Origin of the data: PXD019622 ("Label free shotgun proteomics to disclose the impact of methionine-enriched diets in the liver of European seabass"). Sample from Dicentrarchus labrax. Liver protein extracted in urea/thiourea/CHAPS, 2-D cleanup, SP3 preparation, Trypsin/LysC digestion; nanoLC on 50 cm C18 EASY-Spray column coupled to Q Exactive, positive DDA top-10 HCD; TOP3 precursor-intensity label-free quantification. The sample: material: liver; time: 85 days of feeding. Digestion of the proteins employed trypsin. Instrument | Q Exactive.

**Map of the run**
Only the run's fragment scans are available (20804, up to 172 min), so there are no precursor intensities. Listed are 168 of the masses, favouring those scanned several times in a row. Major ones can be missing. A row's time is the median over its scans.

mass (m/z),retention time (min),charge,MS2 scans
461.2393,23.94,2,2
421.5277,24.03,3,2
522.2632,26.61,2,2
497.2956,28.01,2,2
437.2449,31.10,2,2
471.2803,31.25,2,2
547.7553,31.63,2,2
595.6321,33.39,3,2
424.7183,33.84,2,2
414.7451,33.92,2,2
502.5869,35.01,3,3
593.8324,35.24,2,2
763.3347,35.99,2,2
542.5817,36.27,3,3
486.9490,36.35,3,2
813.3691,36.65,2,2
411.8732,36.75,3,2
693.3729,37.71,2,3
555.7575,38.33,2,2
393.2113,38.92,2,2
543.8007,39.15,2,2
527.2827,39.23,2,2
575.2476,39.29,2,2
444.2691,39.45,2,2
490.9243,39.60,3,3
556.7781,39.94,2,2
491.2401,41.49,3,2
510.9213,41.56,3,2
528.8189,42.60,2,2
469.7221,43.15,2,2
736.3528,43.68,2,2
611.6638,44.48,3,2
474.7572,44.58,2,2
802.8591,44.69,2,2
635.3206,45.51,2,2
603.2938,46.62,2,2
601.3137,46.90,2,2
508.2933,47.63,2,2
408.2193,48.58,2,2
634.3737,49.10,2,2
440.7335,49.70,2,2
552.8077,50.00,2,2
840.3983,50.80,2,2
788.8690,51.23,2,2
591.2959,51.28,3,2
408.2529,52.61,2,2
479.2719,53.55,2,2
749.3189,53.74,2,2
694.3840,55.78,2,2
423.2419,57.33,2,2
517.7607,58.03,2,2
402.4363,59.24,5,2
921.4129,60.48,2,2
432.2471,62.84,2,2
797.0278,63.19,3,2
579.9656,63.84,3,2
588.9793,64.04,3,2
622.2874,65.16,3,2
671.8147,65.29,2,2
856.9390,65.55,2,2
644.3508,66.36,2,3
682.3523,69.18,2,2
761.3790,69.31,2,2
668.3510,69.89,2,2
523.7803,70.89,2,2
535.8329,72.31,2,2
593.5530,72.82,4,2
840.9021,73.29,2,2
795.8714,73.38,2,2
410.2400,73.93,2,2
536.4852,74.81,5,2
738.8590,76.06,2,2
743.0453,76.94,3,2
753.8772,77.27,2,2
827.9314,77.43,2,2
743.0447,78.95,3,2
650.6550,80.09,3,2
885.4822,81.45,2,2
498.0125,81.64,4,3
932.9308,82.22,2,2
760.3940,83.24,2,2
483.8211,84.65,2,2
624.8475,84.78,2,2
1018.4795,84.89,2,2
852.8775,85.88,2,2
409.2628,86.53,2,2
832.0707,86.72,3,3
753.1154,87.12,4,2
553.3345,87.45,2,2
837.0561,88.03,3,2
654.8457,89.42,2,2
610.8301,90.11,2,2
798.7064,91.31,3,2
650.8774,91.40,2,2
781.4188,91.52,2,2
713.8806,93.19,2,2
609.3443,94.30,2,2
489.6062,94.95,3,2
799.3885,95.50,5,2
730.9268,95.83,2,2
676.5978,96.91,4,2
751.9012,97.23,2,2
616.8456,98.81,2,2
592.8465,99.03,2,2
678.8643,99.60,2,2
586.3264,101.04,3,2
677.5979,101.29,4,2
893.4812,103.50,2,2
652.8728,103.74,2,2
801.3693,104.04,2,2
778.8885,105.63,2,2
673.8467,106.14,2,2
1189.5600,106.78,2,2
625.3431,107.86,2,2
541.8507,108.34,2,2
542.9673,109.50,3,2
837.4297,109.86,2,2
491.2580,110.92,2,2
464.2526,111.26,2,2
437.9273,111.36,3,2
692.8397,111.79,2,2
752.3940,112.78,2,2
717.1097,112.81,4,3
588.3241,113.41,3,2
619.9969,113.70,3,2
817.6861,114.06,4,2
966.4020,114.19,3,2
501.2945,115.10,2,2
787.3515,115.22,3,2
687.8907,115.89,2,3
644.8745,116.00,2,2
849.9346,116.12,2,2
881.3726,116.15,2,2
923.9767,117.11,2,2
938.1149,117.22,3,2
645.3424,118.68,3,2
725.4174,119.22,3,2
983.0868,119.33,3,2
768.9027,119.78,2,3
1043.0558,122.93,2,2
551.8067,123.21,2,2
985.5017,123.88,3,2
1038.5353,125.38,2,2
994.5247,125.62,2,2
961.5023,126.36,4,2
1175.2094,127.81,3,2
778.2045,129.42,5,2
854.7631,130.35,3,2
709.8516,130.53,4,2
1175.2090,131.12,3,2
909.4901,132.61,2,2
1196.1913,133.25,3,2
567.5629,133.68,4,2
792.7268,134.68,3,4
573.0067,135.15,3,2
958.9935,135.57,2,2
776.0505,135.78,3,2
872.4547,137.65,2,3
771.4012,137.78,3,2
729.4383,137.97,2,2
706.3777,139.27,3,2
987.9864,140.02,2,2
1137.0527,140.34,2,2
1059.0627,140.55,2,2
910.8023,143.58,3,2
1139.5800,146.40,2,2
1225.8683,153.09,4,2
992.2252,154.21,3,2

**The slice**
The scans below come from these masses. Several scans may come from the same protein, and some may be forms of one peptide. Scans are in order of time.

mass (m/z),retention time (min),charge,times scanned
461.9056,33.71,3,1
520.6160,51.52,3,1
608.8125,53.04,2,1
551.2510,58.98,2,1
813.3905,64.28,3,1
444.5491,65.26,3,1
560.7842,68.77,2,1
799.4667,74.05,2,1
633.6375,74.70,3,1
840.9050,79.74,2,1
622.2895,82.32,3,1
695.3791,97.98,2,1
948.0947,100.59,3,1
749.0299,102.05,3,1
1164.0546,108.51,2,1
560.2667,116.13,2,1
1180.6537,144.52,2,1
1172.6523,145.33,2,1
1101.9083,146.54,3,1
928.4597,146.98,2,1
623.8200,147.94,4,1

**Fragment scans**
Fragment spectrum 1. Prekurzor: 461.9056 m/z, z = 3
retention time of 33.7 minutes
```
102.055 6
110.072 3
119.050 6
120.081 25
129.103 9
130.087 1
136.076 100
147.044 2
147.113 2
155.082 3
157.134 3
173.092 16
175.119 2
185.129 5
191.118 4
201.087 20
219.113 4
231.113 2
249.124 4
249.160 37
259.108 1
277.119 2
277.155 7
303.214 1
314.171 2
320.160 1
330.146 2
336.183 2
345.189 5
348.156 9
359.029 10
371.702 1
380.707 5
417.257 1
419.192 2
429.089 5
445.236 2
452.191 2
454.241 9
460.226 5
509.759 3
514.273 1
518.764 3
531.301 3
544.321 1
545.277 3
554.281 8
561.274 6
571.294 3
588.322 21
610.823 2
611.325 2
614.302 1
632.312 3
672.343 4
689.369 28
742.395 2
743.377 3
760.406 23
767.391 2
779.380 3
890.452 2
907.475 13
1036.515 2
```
Ions assigned:
147.113	y1 +K
303.214	y2 +R
417.257	y3 +N
531.301	y4 +N
588.322	y5 +G
689.369	y6 +T
345.189	y6²⁺
760.406	y7 +A
380.707	y7²⁺
907.475	y8 +F
454.241	y8²⁺
1036.515	y9 +E
518.764	y9²⁺
554.281	y10²⁺ +A
610.823	y11²⁺ +L
277.155	b2 +YL
129.103	y1-H2O
130.087	y1-NH3
514.273	y4-NH3
571.294	y5-NH3
672.343	y6-NH3
336.183	y6-H2O²⁺
742.395	y7-H2O
743.377	y7-NH3
371.702	y7-H2O²⁺
890.452	y8-NH3
445.236	y8-H2O²⁺
509.759	y9-H2O²⁺
545.277	y10-H2O²⁺
249.160	a2
155.082	int. AT-H2O
157.134	int. LA-CO
173.092	int. AT
185.129	int. LA
191.118	int. FA-CO
201.087	int. AE
219.113	int. FA
249.124	int. EF-CO
259.108	int. EF-H2O
277.119	int. EF
314.171	int. LAE
320.160	int. FAT
330.146	int. AEF-H2O
348.156	int. AEF
419.192	int. AEFA
102.055	imm. E
120.081	imm. F
136.076	imm. Y
611.325	y11²⁺ isotope
Putative IDs:
  YLAEFATGNNRK, 99%
Protein: 14-3-3 protein epsilon (ywhae1, A0A8P4GQE6)

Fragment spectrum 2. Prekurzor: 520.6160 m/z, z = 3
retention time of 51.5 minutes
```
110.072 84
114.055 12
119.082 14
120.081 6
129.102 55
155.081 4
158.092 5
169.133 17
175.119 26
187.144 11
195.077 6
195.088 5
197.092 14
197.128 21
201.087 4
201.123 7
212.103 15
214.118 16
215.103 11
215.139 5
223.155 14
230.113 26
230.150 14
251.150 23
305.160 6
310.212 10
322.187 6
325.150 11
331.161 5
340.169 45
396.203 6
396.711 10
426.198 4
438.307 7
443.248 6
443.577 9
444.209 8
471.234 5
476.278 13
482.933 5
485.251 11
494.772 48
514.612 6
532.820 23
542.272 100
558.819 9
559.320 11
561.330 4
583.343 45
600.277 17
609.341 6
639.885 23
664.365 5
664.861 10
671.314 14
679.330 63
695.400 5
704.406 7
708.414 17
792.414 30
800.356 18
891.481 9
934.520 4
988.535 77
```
Ions assigned:
175.119	y1 +R
322.187	y2 +F
485.251	y3 +Y
542.272	y4 +G
679.330	y5 +H
340.169	y5²⁺
792.414	y6 +L
396.711	y6²⁺
891.481	y7 +V
988.535	y8 +P
494.772	y8²⁺
558.819	y9²⁺ +K
609.341	y10²⁺ +T
482.933	y12³⁺ +TQ
114.055	b1 +(+42.01)-A
215.103	b2 +T
444.209	b4 +QT
158.092	y1-NH3
305.160	y2-NH3
664.365	y11-H2O²⁺
664.861	y11-NH3²⁺
197.092	b2-H2O
325.150	b3-H2O
426.198	b4-H2O
514.612	prec-H2O³⁺
169.133	int. PV-CO
195.088	int. HG
197.128	int. PV
212.103	int. TQ-H2O
223.155	int. LH-CO
230.113	int. TQ
230.150	int. TK
251.150	int. LH
310.212	int. PVL
331.161	int. TQT
438.307	int. KPVL
471.234	int. LHGY
110.072	imm. H
120.081	imm. F
559.320	y9²⁺ isotope
Putative IDs:
  (+42.01)-ATQTKPVLHGYFR, 99%
Protein: Maleylacetoacetate isomerase (gstz1, A0A8P4G375)

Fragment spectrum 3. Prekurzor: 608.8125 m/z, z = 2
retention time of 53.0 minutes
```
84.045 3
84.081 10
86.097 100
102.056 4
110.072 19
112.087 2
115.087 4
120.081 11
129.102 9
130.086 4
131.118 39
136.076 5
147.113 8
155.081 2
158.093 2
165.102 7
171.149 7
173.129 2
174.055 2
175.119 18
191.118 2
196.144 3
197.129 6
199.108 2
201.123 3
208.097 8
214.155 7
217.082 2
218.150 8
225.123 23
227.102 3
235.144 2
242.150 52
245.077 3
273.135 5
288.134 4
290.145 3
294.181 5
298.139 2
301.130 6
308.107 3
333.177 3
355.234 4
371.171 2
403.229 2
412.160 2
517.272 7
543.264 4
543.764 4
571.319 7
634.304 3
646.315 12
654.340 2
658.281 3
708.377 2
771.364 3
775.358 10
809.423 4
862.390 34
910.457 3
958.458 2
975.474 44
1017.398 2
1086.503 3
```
Ions assigned:
175.119	y1 +R
290.145	y2 +D
403.229	y3 +L
517.272	y4 +N
646.315	y5 +E
775.358	y6 +E
862.390	y7 +S
975.474	y8 +L
242.150	b2 +LQ
355.234	b3 +L
158.093	y1-NH3
1086.503	y9-NH3
543.264	y9-H2O²⁺
225.123	b2-NH3
910.457	b8-NH3
214.155	a2
173.129	int. LS-CO
201.123	int. LS
217.082	int. SE
84.045	imm. E-H2O
86.097	imm. L/I
102.056	imm. E
112.087	imm. R-NH3
543.764	y9-H2O²⁺ isotope
Putative IDs:
  LQLSEENLDR, 99%
Protein: Tropomyosin alpha-3 chain (LOC127372349, A0A8P4G915)

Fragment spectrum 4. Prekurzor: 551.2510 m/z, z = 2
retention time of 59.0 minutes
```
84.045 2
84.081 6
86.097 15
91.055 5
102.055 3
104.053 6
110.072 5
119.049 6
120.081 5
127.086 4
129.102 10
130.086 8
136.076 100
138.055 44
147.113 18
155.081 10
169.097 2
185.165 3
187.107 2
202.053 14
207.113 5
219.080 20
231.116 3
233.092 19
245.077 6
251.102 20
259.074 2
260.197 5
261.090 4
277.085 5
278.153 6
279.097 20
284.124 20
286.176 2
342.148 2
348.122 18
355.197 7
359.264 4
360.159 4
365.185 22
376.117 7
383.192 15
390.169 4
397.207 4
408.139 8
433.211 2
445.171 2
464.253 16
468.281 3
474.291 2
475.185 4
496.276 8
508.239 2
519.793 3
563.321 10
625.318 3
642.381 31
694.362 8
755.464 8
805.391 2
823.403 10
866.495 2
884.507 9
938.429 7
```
Ions assigned:
147.113	y1 +K
278.153	y2 +M
365.185	y3 +S
464.253	y4 +V
563.321	y5 +V
694.362	y6 +M
823.403	y7 +E
938.429	y8 +D
279.097	b2 +YD
408.139	b3 +E
129.102	y1-H2O
130.086	y1-NH3
805.391	y7-H2O
261.090	b2-H2O
251.102	a2
169.097	int. VS-H2O
187.107	int. VS
231.116	int. MV
245.077	int. DE
286.176	int. VVS
342.148	int. EMV-H2O
360.159	int. EMV
376.117	int. DEM
475.185	int. DEMV
84.045	imm. E-H2O
84.081	imm. K-NH3
102.055	imm. E
104.053	imm. M
136.076	imm. Y
Putative IDs:
  YDEMVVSMK, 99%
Protein: 14-3-3 protein epsilon (ywhae1, A0A8P4GQE6)
Another precursor seems to contribute: AM(+15.99)ELPADVIK/2 at m/z 551.79, with b2 219.080, y2 260.197, b3 348.122, y3 359.264, y4 474.291, y6 642.381, y7 755.464, y8 884.507

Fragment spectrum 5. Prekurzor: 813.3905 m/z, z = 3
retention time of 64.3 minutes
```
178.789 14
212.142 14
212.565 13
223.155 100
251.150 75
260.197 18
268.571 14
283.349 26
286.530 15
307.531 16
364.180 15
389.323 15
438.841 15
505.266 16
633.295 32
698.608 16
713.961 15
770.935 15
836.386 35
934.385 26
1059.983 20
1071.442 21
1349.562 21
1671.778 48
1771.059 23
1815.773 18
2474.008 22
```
Ions assigned:
633.295	y5
934.385	y8 +GED
1071.442	y9 +H
1671.778	y15
836.386	y15²⁺
251.150	b2 +HI
364.180	b3-H2O
223.155	a2
Putative IDs:
  HIMSAAGVPIIGGYHGEDQSNER, 60%
  none of these, 40%
Protein: Methylcrotonoyl-CoA carboxylase subunit alpha, mitochondrial (mccc1, A0A8C4HRE8), if the peptide is right

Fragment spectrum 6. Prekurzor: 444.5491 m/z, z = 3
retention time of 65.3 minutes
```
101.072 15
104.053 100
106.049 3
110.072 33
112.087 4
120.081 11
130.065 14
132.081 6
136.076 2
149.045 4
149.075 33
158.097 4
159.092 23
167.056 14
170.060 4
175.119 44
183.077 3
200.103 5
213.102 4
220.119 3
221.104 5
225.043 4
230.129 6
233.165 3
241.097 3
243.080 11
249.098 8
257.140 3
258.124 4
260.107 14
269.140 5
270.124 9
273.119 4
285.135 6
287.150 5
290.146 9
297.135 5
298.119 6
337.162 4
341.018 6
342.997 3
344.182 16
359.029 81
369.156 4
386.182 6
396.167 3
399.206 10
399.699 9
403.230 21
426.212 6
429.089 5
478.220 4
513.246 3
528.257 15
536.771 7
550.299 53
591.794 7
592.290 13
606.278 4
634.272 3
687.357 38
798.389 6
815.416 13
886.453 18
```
Ions assigned:
175.119	y1 +R
290.146	y2 +D
403.230	y3 +I
550.299	y4 +F
687.357	y5 +H
344.182	y5²⁺
815.416	y6 +Q
886.453	y7 +A
536.771	y8²⁺ +W
260.107	b2 +MQ
273.119	y2-NH3
798.389	y6-NH3
399.206	y6-H2O²⁺
399.699	y6-NH3²⁺
528.257	y8-NH3²⁺
591.794	y9-H2O²⁺
592.290	y9-NH3²⁺
243.080	b2-NH3
200.103	int. AQ
230.129	int. WA-CO
257.140	int. HF-CO
258.124	int. WA
285.135	int. HF
337.162	int. AQH
386.182	int. QWA
513.246	int. HFID
101.072	imm. Q
104.053	imm. M
110.072	imm. H
112.087	imm. R-NH3
120.081	imm. F
159.092	imm. W
Putative IDs:
  MQWAQHFIDR, 99%
Protein: Maleylacetoacetate isomerase (gstz1, A0A8P4G375)

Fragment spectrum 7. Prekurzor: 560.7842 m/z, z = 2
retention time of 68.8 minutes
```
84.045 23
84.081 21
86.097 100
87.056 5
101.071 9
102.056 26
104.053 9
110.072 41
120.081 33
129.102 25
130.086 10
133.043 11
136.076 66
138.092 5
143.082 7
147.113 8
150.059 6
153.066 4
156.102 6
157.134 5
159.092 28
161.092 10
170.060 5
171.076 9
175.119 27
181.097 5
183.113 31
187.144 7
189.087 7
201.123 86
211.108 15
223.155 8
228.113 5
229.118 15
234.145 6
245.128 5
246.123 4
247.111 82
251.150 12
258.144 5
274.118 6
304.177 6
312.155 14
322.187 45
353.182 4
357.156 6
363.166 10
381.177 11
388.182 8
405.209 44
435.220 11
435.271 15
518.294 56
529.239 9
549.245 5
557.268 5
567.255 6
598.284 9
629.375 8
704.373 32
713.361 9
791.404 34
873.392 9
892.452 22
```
Ions assigned:
175.119	y1 +R
405.209	y3 +TE
518.294	y4 +I
704.373	y5 +W
791.404	y6 +S
892.452	y7 +T
229.118	b2 +EV
388.182	y3-NH3
211.108	b2-H2O
312.155	b3-H2O
102.056	a1
201.123	a2
161.092	int. TS-CO
171.076	int. TS-H2O
189.087	int. TS
246.123	int. SW-CO
274.118	int. SW
84.045	imm. E-H2O
86.097	imm. L/I
159.092	imm. W
Putative IDs:
  EVTSWITER, 99%
Protein: Monoglyceride lipase (mgll, A0A8P4K2Q7)

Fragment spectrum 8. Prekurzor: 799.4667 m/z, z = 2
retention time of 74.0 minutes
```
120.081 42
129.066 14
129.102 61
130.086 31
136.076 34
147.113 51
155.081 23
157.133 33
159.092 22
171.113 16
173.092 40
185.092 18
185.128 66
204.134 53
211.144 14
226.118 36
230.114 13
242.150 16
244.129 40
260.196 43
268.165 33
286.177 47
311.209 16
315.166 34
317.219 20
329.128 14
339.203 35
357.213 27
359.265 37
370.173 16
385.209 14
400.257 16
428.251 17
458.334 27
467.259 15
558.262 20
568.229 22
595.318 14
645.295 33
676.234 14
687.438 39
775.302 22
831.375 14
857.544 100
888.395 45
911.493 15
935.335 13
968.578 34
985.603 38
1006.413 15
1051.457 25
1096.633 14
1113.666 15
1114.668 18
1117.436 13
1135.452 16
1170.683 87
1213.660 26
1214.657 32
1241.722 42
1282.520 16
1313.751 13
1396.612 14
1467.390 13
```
Ions assigned:
147.113	y1 +K
260.196	y2 +L
359.265	y3 +V
458.334	y4 +V
687.438	y6 +TQ
857.544	y8 +GL
985.603	y9 +Q
1113.666	y10 +Q
1170.683	y11 +G
1241.722	y12 +A
185.128	b2 +LA
286.177	b3 +T
357.213	b4 +A
428.251	b5 +A
911.493	b10
129.102	y1-H2O
130.086	y1-NH3
968.578	y9-NH3
1096.633	y10-NH3
268.165	b3-H2O
339.203	b4-H2O
467.259	b6-H2O
595.318	b7-H2O
157.133	a2
400.257	a5
129.066	int. AG
155.081	int. AT-H2O
171.113	int. GL
173.092	int. AT
226.118	int. ATA-H2O
230.114	int. TQ
244.129	int. ATA
315.166	int. ATAA
1114.668	y10 isotope
Putative IDs:
  LATAAGQQGLTQVVLK, 99%
Protein: Host cell factor 1 (HCFC1A, E6ZFQ6)

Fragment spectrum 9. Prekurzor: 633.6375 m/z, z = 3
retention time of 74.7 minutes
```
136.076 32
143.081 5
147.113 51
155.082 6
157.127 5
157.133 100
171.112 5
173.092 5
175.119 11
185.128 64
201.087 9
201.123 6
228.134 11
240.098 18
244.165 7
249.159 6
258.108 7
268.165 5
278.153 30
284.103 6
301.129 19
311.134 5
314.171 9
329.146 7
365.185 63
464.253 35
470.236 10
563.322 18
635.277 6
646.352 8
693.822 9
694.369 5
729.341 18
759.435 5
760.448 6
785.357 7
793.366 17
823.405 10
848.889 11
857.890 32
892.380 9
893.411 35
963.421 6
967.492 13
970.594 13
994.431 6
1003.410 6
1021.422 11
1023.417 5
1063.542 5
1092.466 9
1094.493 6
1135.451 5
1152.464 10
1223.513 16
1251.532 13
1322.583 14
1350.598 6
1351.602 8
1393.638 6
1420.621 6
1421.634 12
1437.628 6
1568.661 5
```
Against scan 4, the neutral mass is about 797.40 Da heavier. Recurring here: that scan's y1, y2, y3, y4, y5, y6 and y7.
Ions assigned:
147.113	y1 +K
278.153	y2 +M
365.185	y3 +S
464.253	y4 +V
563.322	y5 +V
694.369	y6 +M
823.405	y7 +E
693.822	y11²⁺
729.341	y12²⁺ +A
793.366	y13²⁺ +Q
857.890	y14²⁺ +E
893.411	y15²⁺ +A
185.128	b2 +LA
314.171	b3 +E
848.889	y14-H2O²⁺
157.133	a2
173.092	int. AE-CO
201.087	int. AE
240.098	int. EQ-H2O
258.108	int. EQ
311.134	int. AEQ-H2O
329.146	int. AEQ
136.076	imm. Y
Putative IDs:
  LAEQAERYDEMVVSMK, 99%
Protein: 14-3-3 protein epsilon (ywhae1, A0A8P4GQE6)

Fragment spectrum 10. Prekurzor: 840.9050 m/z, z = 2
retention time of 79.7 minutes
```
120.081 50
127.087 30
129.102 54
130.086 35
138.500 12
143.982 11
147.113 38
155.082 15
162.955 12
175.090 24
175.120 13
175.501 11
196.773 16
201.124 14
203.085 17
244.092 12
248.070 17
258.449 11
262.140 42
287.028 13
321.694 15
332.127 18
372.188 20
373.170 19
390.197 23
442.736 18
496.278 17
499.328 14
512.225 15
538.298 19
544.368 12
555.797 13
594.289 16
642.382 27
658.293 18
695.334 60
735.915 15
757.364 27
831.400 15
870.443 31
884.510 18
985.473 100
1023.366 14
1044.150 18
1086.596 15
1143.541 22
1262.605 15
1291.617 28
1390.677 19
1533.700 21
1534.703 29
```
Ions assigned: none made
Putative IDs: unidentified

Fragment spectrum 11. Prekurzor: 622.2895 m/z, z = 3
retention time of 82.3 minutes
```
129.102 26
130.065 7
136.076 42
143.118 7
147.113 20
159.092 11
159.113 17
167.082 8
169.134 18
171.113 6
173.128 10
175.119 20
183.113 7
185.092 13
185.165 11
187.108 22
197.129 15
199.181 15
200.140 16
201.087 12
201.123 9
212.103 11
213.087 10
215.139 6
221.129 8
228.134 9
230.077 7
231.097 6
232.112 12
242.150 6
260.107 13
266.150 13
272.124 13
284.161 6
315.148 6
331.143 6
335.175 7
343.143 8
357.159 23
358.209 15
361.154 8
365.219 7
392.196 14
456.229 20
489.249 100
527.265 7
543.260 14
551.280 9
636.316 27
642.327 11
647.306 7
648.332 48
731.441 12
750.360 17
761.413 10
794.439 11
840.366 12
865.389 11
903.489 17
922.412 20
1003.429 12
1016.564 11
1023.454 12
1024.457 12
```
Ions assigned:
147.113	y1 +K
335.175	y3 +GM
392.196	y4 +G
489.249	y5 +P
636.316	y6 +F
750.360	y7 +N
865.389	y8 +D
922.412	y9 +G
1023.454	y10 +T
187.108	b2 +VS
284.161	b3 +P
543.260	b5 +VC(+57.02)
642.327	b6 +V
129.102	y1-H2O
266.150	b3-H2O
365.219	b4-H2O
159.113	a2
212.103	int. PGG
331.143	int. C(+57.02)VA
343.143	int. PGGM
357.159	int. PVC(+57.02)
456.229	int. PVC(+57.02)V
527.265	int. PVC(+57.02)VA
1024.457	y10 isotope
Putative IDs:
  VSPVC(+57.02)VAETGDNFPGGMK, 99%
Protein: chymotrypsin (LOC127351039, A0A8C4GRJ5)

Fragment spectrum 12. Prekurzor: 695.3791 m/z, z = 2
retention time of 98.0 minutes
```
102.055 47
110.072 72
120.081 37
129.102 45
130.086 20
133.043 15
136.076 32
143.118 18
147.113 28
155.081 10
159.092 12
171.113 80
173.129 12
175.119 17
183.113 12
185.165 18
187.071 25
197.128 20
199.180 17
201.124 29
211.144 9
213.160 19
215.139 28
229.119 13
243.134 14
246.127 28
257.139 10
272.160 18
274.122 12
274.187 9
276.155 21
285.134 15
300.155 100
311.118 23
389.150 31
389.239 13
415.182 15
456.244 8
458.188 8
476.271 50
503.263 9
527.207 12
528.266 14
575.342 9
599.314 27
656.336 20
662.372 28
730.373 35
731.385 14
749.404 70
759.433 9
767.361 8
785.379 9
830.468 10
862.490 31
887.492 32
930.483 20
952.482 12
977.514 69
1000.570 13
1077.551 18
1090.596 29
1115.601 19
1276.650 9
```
Ions assigned:
147.113	y1 +K
276.155	y2 +E
389.239	y3 +I
476.271	y4 +S
575.342	y5 +V
662.372	y6 +S
749.404	y7 +S
862.490	y8 +L
977.514	y9 +D
1090.596	y10 +I
171.113	b2 +LG
300.155	b3 +E
528.266	b5 +ID
129.102	y1-H2O
130.086	y1-NH3
143.118	a2
272.160	a3
173.129	int. LS-CO
183.113	int. LS-H2O
187.071	int. GE
201.124	int. LS
215.139	int. EI-CO
229.119	int. ID
243.134	int. EI
415.182	int. GEID
102.055	imm. E
Putative IDs:
  LGEIDLSSVSIEK, 99%
Protein: WD repeat domain 43 (wdr43, A0A8C4NTQ6)

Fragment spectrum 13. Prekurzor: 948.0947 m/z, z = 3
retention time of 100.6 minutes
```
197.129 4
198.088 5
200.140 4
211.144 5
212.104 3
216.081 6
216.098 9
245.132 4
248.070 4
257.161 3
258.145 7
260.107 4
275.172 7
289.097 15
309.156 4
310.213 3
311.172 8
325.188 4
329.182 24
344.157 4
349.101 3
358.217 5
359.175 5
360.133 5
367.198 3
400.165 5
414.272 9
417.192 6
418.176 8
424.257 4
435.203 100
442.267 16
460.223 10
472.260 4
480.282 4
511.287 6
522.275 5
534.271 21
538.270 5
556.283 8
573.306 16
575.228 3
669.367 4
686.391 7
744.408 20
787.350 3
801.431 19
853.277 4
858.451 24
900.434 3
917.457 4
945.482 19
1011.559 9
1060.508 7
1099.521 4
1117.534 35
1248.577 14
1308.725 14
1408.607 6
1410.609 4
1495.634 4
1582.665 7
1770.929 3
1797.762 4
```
Ions assigned:
275.172	y2 +QK
435.203	y3 +C(+57.02)
534.271	y4 +V
744.408	y6 +PL
801.431	y7 +G
858.451	y8 +G
945.482	y9 +S
1060.508	y10 +D
1117.534	y11 +G
1248.577	y12 +M
1408.607	y13 +C(+57.02)
1495.634	y14 +S
1582.665	y15 +S
1797.762	y18 +SGA
329.182	b3 +ITN
442.267	b4 +L
573.306	b5 +M
686.391	b6 +I
917.457	b8 +C(+57.02)A
257.161	y2-H2O
258.145	y2-NH3
417.192	y3-H2O
418.176	y3-NH3
1099.521	y11-H2O
197.129	b2-H2O
311.172	b3-H2O
424.257	b4-H2O
556.283	b5-NH3
669.367	b6-NH3
900.434	b8-NH3
414.272	a4
198.088	int. TN-H2O
211.144	int. PL
212.104	int. GGP
216.098	int. TN
245.132	int. LM
248.070	int. SC(+57.02)
260.107	int. VC(+57.02)
289.097	int. C(+57.02)Q
310.213	int. PLV
325.188	int. GGPL
349.101	int. C(+57.02)MG
358.217	int. LMI
359.175	int. NLM
360.133	int. C(+57.02)AGA
460.223	int. TNLM
472.260	int. NLMI
Putative IDs:
  ITNLMIC(+57.02)AGASGASSC(+57.02)MGDSGGPLVC(+57.02)QK, 99%
Protein: chymotrypsin (LOC127351039, A0A8C4GRJ5)

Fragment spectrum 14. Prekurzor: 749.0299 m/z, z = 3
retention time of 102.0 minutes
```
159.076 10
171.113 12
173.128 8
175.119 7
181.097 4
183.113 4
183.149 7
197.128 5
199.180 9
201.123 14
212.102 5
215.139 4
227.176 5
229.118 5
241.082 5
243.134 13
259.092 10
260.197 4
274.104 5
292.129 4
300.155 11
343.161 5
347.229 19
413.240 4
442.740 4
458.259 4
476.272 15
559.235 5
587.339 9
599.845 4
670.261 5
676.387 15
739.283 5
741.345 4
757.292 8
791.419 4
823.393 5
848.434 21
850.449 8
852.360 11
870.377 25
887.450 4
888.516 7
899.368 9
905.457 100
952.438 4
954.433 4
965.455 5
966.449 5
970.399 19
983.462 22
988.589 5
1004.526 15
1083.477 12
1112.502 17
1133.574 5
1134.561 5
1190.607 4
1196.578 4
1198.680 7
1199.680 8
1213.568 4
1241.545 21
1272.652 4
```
Ions assigned:
260.197	y2 +LK
347.229	y3 +S
476.272	y4 +E
676.387	y6 +SL
791.419	y7 +D
848.434	y8 +G
905.457	y9 +G
1004.526	y10 +V
1133.574	y11 +E
159.076	b2 +SA
670.261	b6
757.292	b7 +S
870.377	b8 +L
983.462	b9 +L
1112.502	b10 +E
1241.545	b11 +E
458.259	y4-H2O
887.450	y9-H2O
739.283	b7-H2O
852.360	b8-H2O
965.455	b9-H2O
173.128	int. SL-CO
183.113	int. SL-H2O
199.180	int. LL-CO
201.123	int. SL
215.139	int. LE-CO
227.176	int. LL
229.118	int. EV
241.082	int. EE-H2O
243.134	int. LE
259.092	int. EE
343.161	int. EVGG
Putative IDs:
  SAMENHSLLEEVGGDSLESLK, 99%
Protein: Golgin A4 (golga4, A0A8C4GN50)

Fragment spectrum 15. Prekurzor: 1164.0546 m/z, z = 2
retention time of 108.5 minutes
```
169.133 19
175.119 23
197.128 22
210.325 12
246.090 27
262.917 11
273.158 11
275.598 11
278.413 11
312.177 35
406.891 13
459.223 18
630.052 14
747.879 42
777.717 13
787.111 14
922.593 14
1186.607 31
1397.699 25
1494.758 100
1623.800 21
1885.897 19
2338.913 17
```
Ions assigned:
175.119	y1 +R
1186.607	y10
1397.699	y12 +PN
1494.758	y13 +P
747.879	y13²⁺
1623.800	y14 +E
1885.897	y16 +FD
246.090	b2 +MN
169.133	int. PV-CO
197.128	int. PV
459.223	int. PVFD
Putative IDs:
  MNPVFDEPPNPTNVEETLQR, 90%
Protein: Tropomodulin 2 (tmod2, A0A8C4IL84)

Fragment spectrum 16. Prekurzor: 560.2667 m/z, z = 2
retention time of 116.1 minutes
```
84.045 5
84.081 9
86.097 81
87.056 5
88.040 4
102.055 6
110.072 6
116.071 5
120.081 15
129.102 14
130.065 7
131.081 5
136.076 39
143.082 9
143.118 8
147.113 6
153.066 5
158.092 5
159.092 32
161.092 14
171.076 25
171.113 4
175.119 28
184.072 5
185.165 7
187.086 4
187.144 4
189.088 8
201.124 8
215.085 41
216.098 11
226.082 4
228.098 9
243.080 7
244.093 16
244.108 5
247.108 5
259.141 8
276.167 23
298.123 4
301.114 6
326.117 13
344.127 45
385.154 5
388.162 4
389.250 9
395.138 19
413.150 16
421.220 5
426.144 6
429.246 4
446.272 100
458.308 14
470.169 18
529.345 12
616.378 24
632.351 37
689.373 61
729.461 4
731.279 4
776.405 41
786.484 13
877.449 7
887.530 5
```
Ions assigned:
175.119	y1 +R
276.167	y2 +T
389.250	y3 +L
446.272	y4 +G
632.351	y5 +W
689.373	y6 +G
776.405	y7 +S
877.449	y8 +T
243.080	b2 +C(+39.99)V
344.127	b3 +T
731.279	b7
158.092	y1-NH3
259.141	y2-NH3
429.246	y4-NH3
326.117	b3-H2O
413.150	b4-H2O
470.169	b5-H2O
215.085	a2
143.118	int. GL-CO
161.092	int. TS-CO
171.076	int. TS-H2O
171.113	int. GL
189.088	int. TS
201.124	int. VT
244.108	int. GW
388.162	int. SGWG
86.097	imm. L/I
159.092	imm. W
Putative IDs:
  C(+39.99)VTSGWGLTR, 75%
  none of these, 25%
Protein: chymotrypsin (LOC127351039, A0A8C4GRJ5), if the peptide is right

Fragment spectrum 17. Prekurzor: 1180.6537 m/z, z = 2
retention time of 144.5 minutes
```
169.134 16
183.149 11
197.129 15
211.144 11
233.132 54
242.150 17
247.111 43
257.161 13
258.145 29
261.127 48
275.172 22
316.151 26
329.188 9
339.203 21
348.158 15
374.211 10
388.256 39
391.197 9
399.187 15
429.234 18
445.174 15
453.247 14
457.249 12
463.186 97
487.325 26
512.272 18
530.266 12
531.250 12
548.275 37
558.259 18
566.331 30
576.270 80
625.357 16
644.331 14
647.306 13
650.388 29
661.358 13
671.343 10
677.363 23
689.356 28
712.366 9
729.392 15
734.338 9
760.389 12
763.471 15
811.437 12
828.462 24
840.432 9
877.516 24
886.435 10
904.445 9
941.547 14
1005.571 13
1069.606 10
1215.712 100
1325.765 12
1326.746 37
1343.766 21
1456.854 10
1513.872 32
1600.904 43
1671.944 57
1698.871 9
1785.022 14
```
Ions assigned:
275.172	y2 +QK
388.256	y3 +I
487.325	y4 +V
650.388	y5 +Y
763.471	y6 +L
877.516	y7 +N
1005.571	y8 +Q
1215.712	y10 +PL
1343.766	y11 +Q
1456.854	y12 +I
1513.872	y13 +G
1600.904	y14 +S
1671.944	y15 +A
1785.022	y16 +I
261.127	b2 +M(+15.99)I
348.158	b3 +S
463.186	b4 +D
576.270	b5 +L
689.356	b6 +I
760.389	b7 +A
904.445	b9 +SG
257.161	y2-H2O
258.145	y2-NH3
1326.746	y11-NH3
197.129	b2-CH4SO
399.187	b4-CH4SO
445.174	b4-H2O
512.272	b5-CH4SO
558.259	b5-H2O
625.357	b6-CH4SO
671.343	b6-H2O
886.435	b9-H2O
233.132	a2
548.275	a5
661.358	a6
183.149	int. PL-CO
211.144	int. PL
242.150	int. IQ
316.151	int. ISD
339.203	int. IQP
391.197	int. NLY
429.234	int. ISDL
453.247	int. PLQN
566.331	int. PLQNL
729.392	int. PLQNLY
Putative IDs:
  M(+15.99)ISDLIASGIQPLQNLYVIQK, 99%
Protein: Maleylacetoacetate isomerase (gstz1, A0A8P4G375)

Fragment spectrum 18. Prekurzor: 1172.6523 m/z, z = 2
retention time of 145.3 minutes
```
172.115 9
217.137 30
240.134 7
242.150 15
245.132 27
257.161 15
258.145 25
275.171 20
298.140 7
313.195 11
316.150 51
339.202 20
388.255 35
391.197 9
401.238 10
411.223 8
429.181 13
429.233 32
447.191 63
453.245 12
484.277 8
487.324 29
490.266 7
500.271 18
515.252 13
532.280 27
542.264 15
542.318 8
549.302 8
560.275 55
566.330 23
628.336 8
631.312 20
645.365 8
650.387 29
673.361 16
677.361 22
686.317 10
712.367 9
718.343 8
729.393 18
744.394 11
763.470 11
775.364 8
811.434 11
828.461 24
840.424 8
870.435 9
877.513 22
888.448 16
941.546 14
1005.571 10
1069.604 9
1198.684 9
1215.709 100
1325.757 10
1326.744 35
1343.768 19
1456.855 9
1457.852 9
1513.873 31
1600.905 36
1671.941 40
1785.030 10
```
Against scan 17, the neutral mass is about 16.00 Da lighter. Shared peaks include that scan's y8, y10, y11, y12, y13, y14, y15 and y16. Moved by the same mass: scan 17's b2 to 245.132, b4 to 447.191, b5 to 560.275, b6 to 673.361, b7 to 744.394.
Ions assigned:
275.171	y2 +QK
388.255	y3 +I
487.324	y4 +V
650.387	y5 +Y
763.470	y6 +L
877.513	y7 +N
1005.571	y8 +Q
1215.709	y10 +PL
1343.768	y11 +Q
1456.855	y12 +I
1513.873	y13 +G
1600.905	y14 +S
1671.941	y15 +A
1785.030	y16 +I
245.132	b2 +MI
447.191	b4 +SD
560.275	b5 +L
673.361	b6 +I
744.394	b7 +A
888.448	b9 +SG
257.161	y2-H2O
258.145	y2-NH3
1198.684	y10-NH3
1326.744	y11-NH3
429.181	b4-H2O
542.264	b5-H2O
870.435	b9-H2O
217.137	a2
532.280	a5
645.365	a6
242.150	int. IQ
298.140	int. ISD-H2O
316.150	int. ISD
339.202	int. IQP
391.197	int. NLY
429.233	int. ISDL
453.245	int. PLQN
490.266	int. NLYV
566.330	int. PLQNL
729.393	int. PLQNLY
1457.852	y12 isotope
Putative IDs:
  MISDLIASGIQPLQNLYVIQK, 99%
Protein: Maleylacetoacetate isomerase (gstz1, A0A8P4G375)

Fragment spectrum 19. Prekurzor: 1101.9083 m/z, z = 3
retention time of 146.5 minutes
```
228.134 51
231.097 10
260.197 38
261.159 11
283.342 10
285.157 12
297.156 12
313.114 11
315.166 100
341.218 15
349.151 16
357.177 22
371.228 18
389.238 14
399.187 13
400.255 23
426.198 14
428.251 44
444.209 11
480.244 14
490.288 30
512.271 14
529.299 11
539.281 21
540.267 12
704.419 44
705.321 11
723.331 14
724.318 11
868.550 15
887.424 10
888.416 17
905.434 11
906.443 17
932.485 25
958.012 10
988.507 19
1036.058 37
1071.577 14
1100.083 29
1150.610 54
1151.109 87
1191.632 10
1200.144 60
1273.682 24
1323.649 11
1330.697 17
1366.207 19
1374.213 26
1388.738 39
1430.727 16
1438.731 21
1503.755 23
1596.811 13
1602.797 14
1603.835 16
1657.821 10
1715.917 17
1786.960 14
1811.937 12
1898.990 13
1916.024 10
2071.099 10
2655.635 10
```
Ions assigned:
260.197	y2 +IK
389.238	y3 +E
490.288	y4 +T
704.419	y6 +TL
1388.738	y12
1503.755	y13 +D
1715.917	y15 +LV
1786.960	y16 +A
958.012	y17²⁺ +Q
2071.099	y19 +GV
1036.058	y19²⁺
1071.577	y20²⁺ +A
1100.083	y21²⁺ +G
1150.610	y22²⁺ +T
1200.144	y23²⁺ +V
1273.682	y24²⁺ +F
1330.697	y25²⁺ +N
1374.213	y26²⁺ +S
1438.731	y27²⁺ +E
315.166	b3 +SLN
428.251	b4 +L
905.434	b8
371.228	y3-H2O
1191.632	y23-NH3²⁺
297.156	b3-H2O
539.281	b5-H2O
540.267	b5-NH3
887.424	b8-H2O
888.416	b8-NH3
400.255	a4
228.134	int. LN
231.097	int. TE
285.157	int. GVQ
341.218	int. LNL
349.151	int. SNF
357.177	int. NLE
444.209	int. NLES
1151.109	y22²⁺ isotope
Putative IDs:
  SLNLESNFVTGAGVQALVDALRDNDTLTEIK, 99%
Protein: Tropomodulin 2 (tmod2, A0A8C4IL84)

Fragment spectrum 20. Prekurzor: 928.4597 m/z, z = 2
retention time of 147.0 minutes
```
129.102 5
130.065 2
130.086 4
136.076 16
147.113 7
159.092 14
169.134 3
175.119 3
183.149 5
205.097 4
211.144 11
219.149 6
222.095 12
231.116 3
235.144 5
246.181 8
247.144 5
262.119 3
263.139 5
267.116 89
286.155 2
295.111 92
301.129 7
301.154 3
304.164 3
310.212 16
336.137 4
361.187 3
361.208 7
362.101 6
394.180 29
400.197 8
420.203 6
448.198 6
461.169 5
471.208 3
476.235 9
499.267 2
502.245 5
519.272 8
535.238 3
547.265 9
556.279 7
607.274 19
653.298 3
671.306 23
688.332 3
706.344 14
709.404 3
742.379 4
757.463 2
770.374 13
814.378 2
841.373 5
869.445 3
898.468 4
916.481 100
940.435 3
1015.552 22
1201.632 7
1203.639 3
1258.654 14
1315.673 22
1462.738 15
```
Ions assigned:
147.113	y1 +K
246.181	y2 +V
361.208	y3 +D
476.235	y4 +D
607.274	y5 +M
706.344	y6 +V
916.481	y8 +PL
1015.552	y9 +V
1201.632	y10 +W
1258.654	y11 +G
1315.673	y12 +G
1462.738	y13 +F
295.111	b2 +MY
394.180	b3 +V
841.373	b7
940.435	b8 +V
129.102	y1-H2O
130.086	y1-NH3
688.332	y6-H2O
898.468	y8-H2O
267.116	a2
183.149	int. PL-CO
205.097	int. FG
211.144	int. PL
219.149	int. VF-CO
231.116	int. VM
235.144	int. YV-CO
247.144	int. VF
262.119	int. FGG
263.139	int. YV
286.155	int. WV
301.129	int. GGW
304.164	int. VFG
310.212	int. VPL
361.187	int. VFGG
362.101	int. MDD
400.197	int. GGWV
448.198	int. FGGW
461.169	int. VMDD
556.279	int. PLVMD
671.306	int. PLVMDD
136.076	imm. Y
159.092	imm. W
Putative IDs:
  MYVFGGWVPLVMDDVK, 99%
Protein: Host cell factor 1 (HCFC1A, E6ZFQ6)

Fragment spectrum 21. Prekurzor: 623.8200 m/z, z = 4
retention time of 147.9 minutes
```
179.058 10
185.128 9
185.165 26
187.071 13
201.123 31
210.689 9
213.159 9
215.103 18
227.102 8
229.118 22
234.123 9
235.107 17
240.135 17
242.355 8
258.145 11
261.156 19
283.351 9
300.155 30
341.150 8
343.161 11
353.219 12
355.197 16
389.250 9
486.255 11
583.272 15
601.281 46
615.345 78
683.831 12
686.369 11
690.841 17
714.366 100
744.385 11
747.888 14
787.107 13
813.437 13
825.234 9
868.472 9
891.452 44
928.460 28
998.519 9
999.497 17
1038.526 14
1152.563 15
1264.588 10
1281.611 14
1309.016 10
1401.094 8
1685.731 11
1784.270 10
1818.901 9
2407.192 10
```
Ions assigned:
261.156	y2 +NK
389.250	y3 +K
615.345	y5 +PE
744.385	y6 +E
891.452	y7 +F
1038.526	y8 +F
1152.563	y9 +N
1281.611	y10 +E
690.841	y11²⁺ +V
258.145	b2 +KE
486.255	b4 +LD
601.281	b5 +D
714.366	b6 +L
813.437	b7 +V
928.460	b8 +D
999.497	b9 +A
1264.588	y10-NH3
240.135	b2-H2O
353.219	b3-H2O
583.272	b5-H2O
686.369	a6
185.128	int. AI
185.165	int. LV-CO
187.071	int. DA
201.123	int. LD-CO
213.159	int. LV
215.103	int. VD
227.102	int. EP
229.118	int. LD
300.155	int. DAI
343.161	int. VEN
355.197	int. PEK
Putative IDs:
  KELDDLVDAIVENFFEPEKNK, 99%
Protein: Phosphoglucomutase 2 (pgm2, A0A8C4IV70)

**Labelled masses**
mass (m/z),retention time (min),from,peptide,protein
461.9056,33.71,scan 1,YLAEFATGNNRK,ywhae1
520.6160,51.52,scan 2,(+42.01)-ATQTKPVLHGYFR,gstz1
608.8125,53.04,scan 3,LQLSEENLDR,Tropomyosin alpha-3 chain (A0A8P4G915)
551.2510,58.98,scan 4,YDEMVVSMK,ywhae1
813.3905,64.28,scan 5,HIMSAAGVPIIGGYHGEDQSNER (uncertain),"mccc1, if the peptide is right"
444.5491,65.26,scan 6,MQWAQHFIDR,gstz1
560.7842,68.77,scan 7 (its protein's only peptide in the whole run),EVTSWITER,mgll (rests on one peptide)
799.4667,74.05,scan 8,LATAAGQQGLTQVVLK,HCFC1A
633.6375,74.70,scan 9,LAEQAERYDEMVVSMK,ywhae1
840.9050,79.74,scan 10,unknown,-
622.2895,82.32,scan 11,VSPVC(+57.02)VAETGDNFPGGMK,chymotrypsin (A0A8C4GRJ5)
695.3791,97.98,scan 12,LGEIDLSSVSIEK,wdr43
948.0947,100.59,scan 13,ITNLMIC(+57.02)AGASGASSC(+57.02)MGDSGGPLVC(+57.02)QK,chymotrypsin (A0A8C4GRJ5)
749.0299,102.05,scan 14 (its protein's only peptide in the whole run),SAMENHSLLEEVGGDSLESLK,golga4 (rests on one peptide)
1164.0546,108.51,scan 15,MNPVFDEPPNPTNVEETLQR,tmod2
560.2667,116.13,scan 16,C(+39.99)VTSGWGLTR (uncertain),"chymotrypsin (A0A8C4GRJ5), if the peptide is right"
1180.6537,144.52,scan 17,M(+15.99)ISDLIASGIQPLQNLYVIQK,gstz1
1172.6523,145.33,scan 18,MISDLIASGIQPLQNLYVIQK,gstz1
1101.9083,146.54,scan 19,SLNLESNFVTGAGVQALVDALRDNDTLTEIK,tmod2
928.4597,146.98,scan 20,MYVFGGWVPLVMDDVK,HCFC1A
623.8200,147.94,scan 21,KELDDLVDAIVENFFEPEKNK,pgm2

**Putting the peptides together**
- Scans 1, 4 and 9: 3 peptides of 14-3-3 protein epsilon (ywhae1, A0A8P4GQE6). These scans cover residues 13-28 and 131-142 of its 255 residues.
- Scans 2, 6, 17 and 18: 3 peptides of Maleylacetoacetate isomerase (gstz1, A0A8P4G375). These scans cover residues 2-14, 102-122 and 128-137 of its 216 residues.
- Scans 8 and 20: 2 peptides of Host cell factor 1 (HCFC1A, E6ZFQ6). These scans cover residues 268-283 and 783-798 of its 1724 residues.
- Scans 11 and 13: 2 peptides of chymotrypsin (LOC127351039, A0A8C4GRJ5). These scans cover residues 136-153 and 194-221 of its 263 residues. Scan 16 may belong here too.
- Scans 15 and 19: 2 peptides of Tropomodulin 2 (tmod2, A0A8C4IL84). These scans cover residues 199-218 and 285-315 of its 377 residues.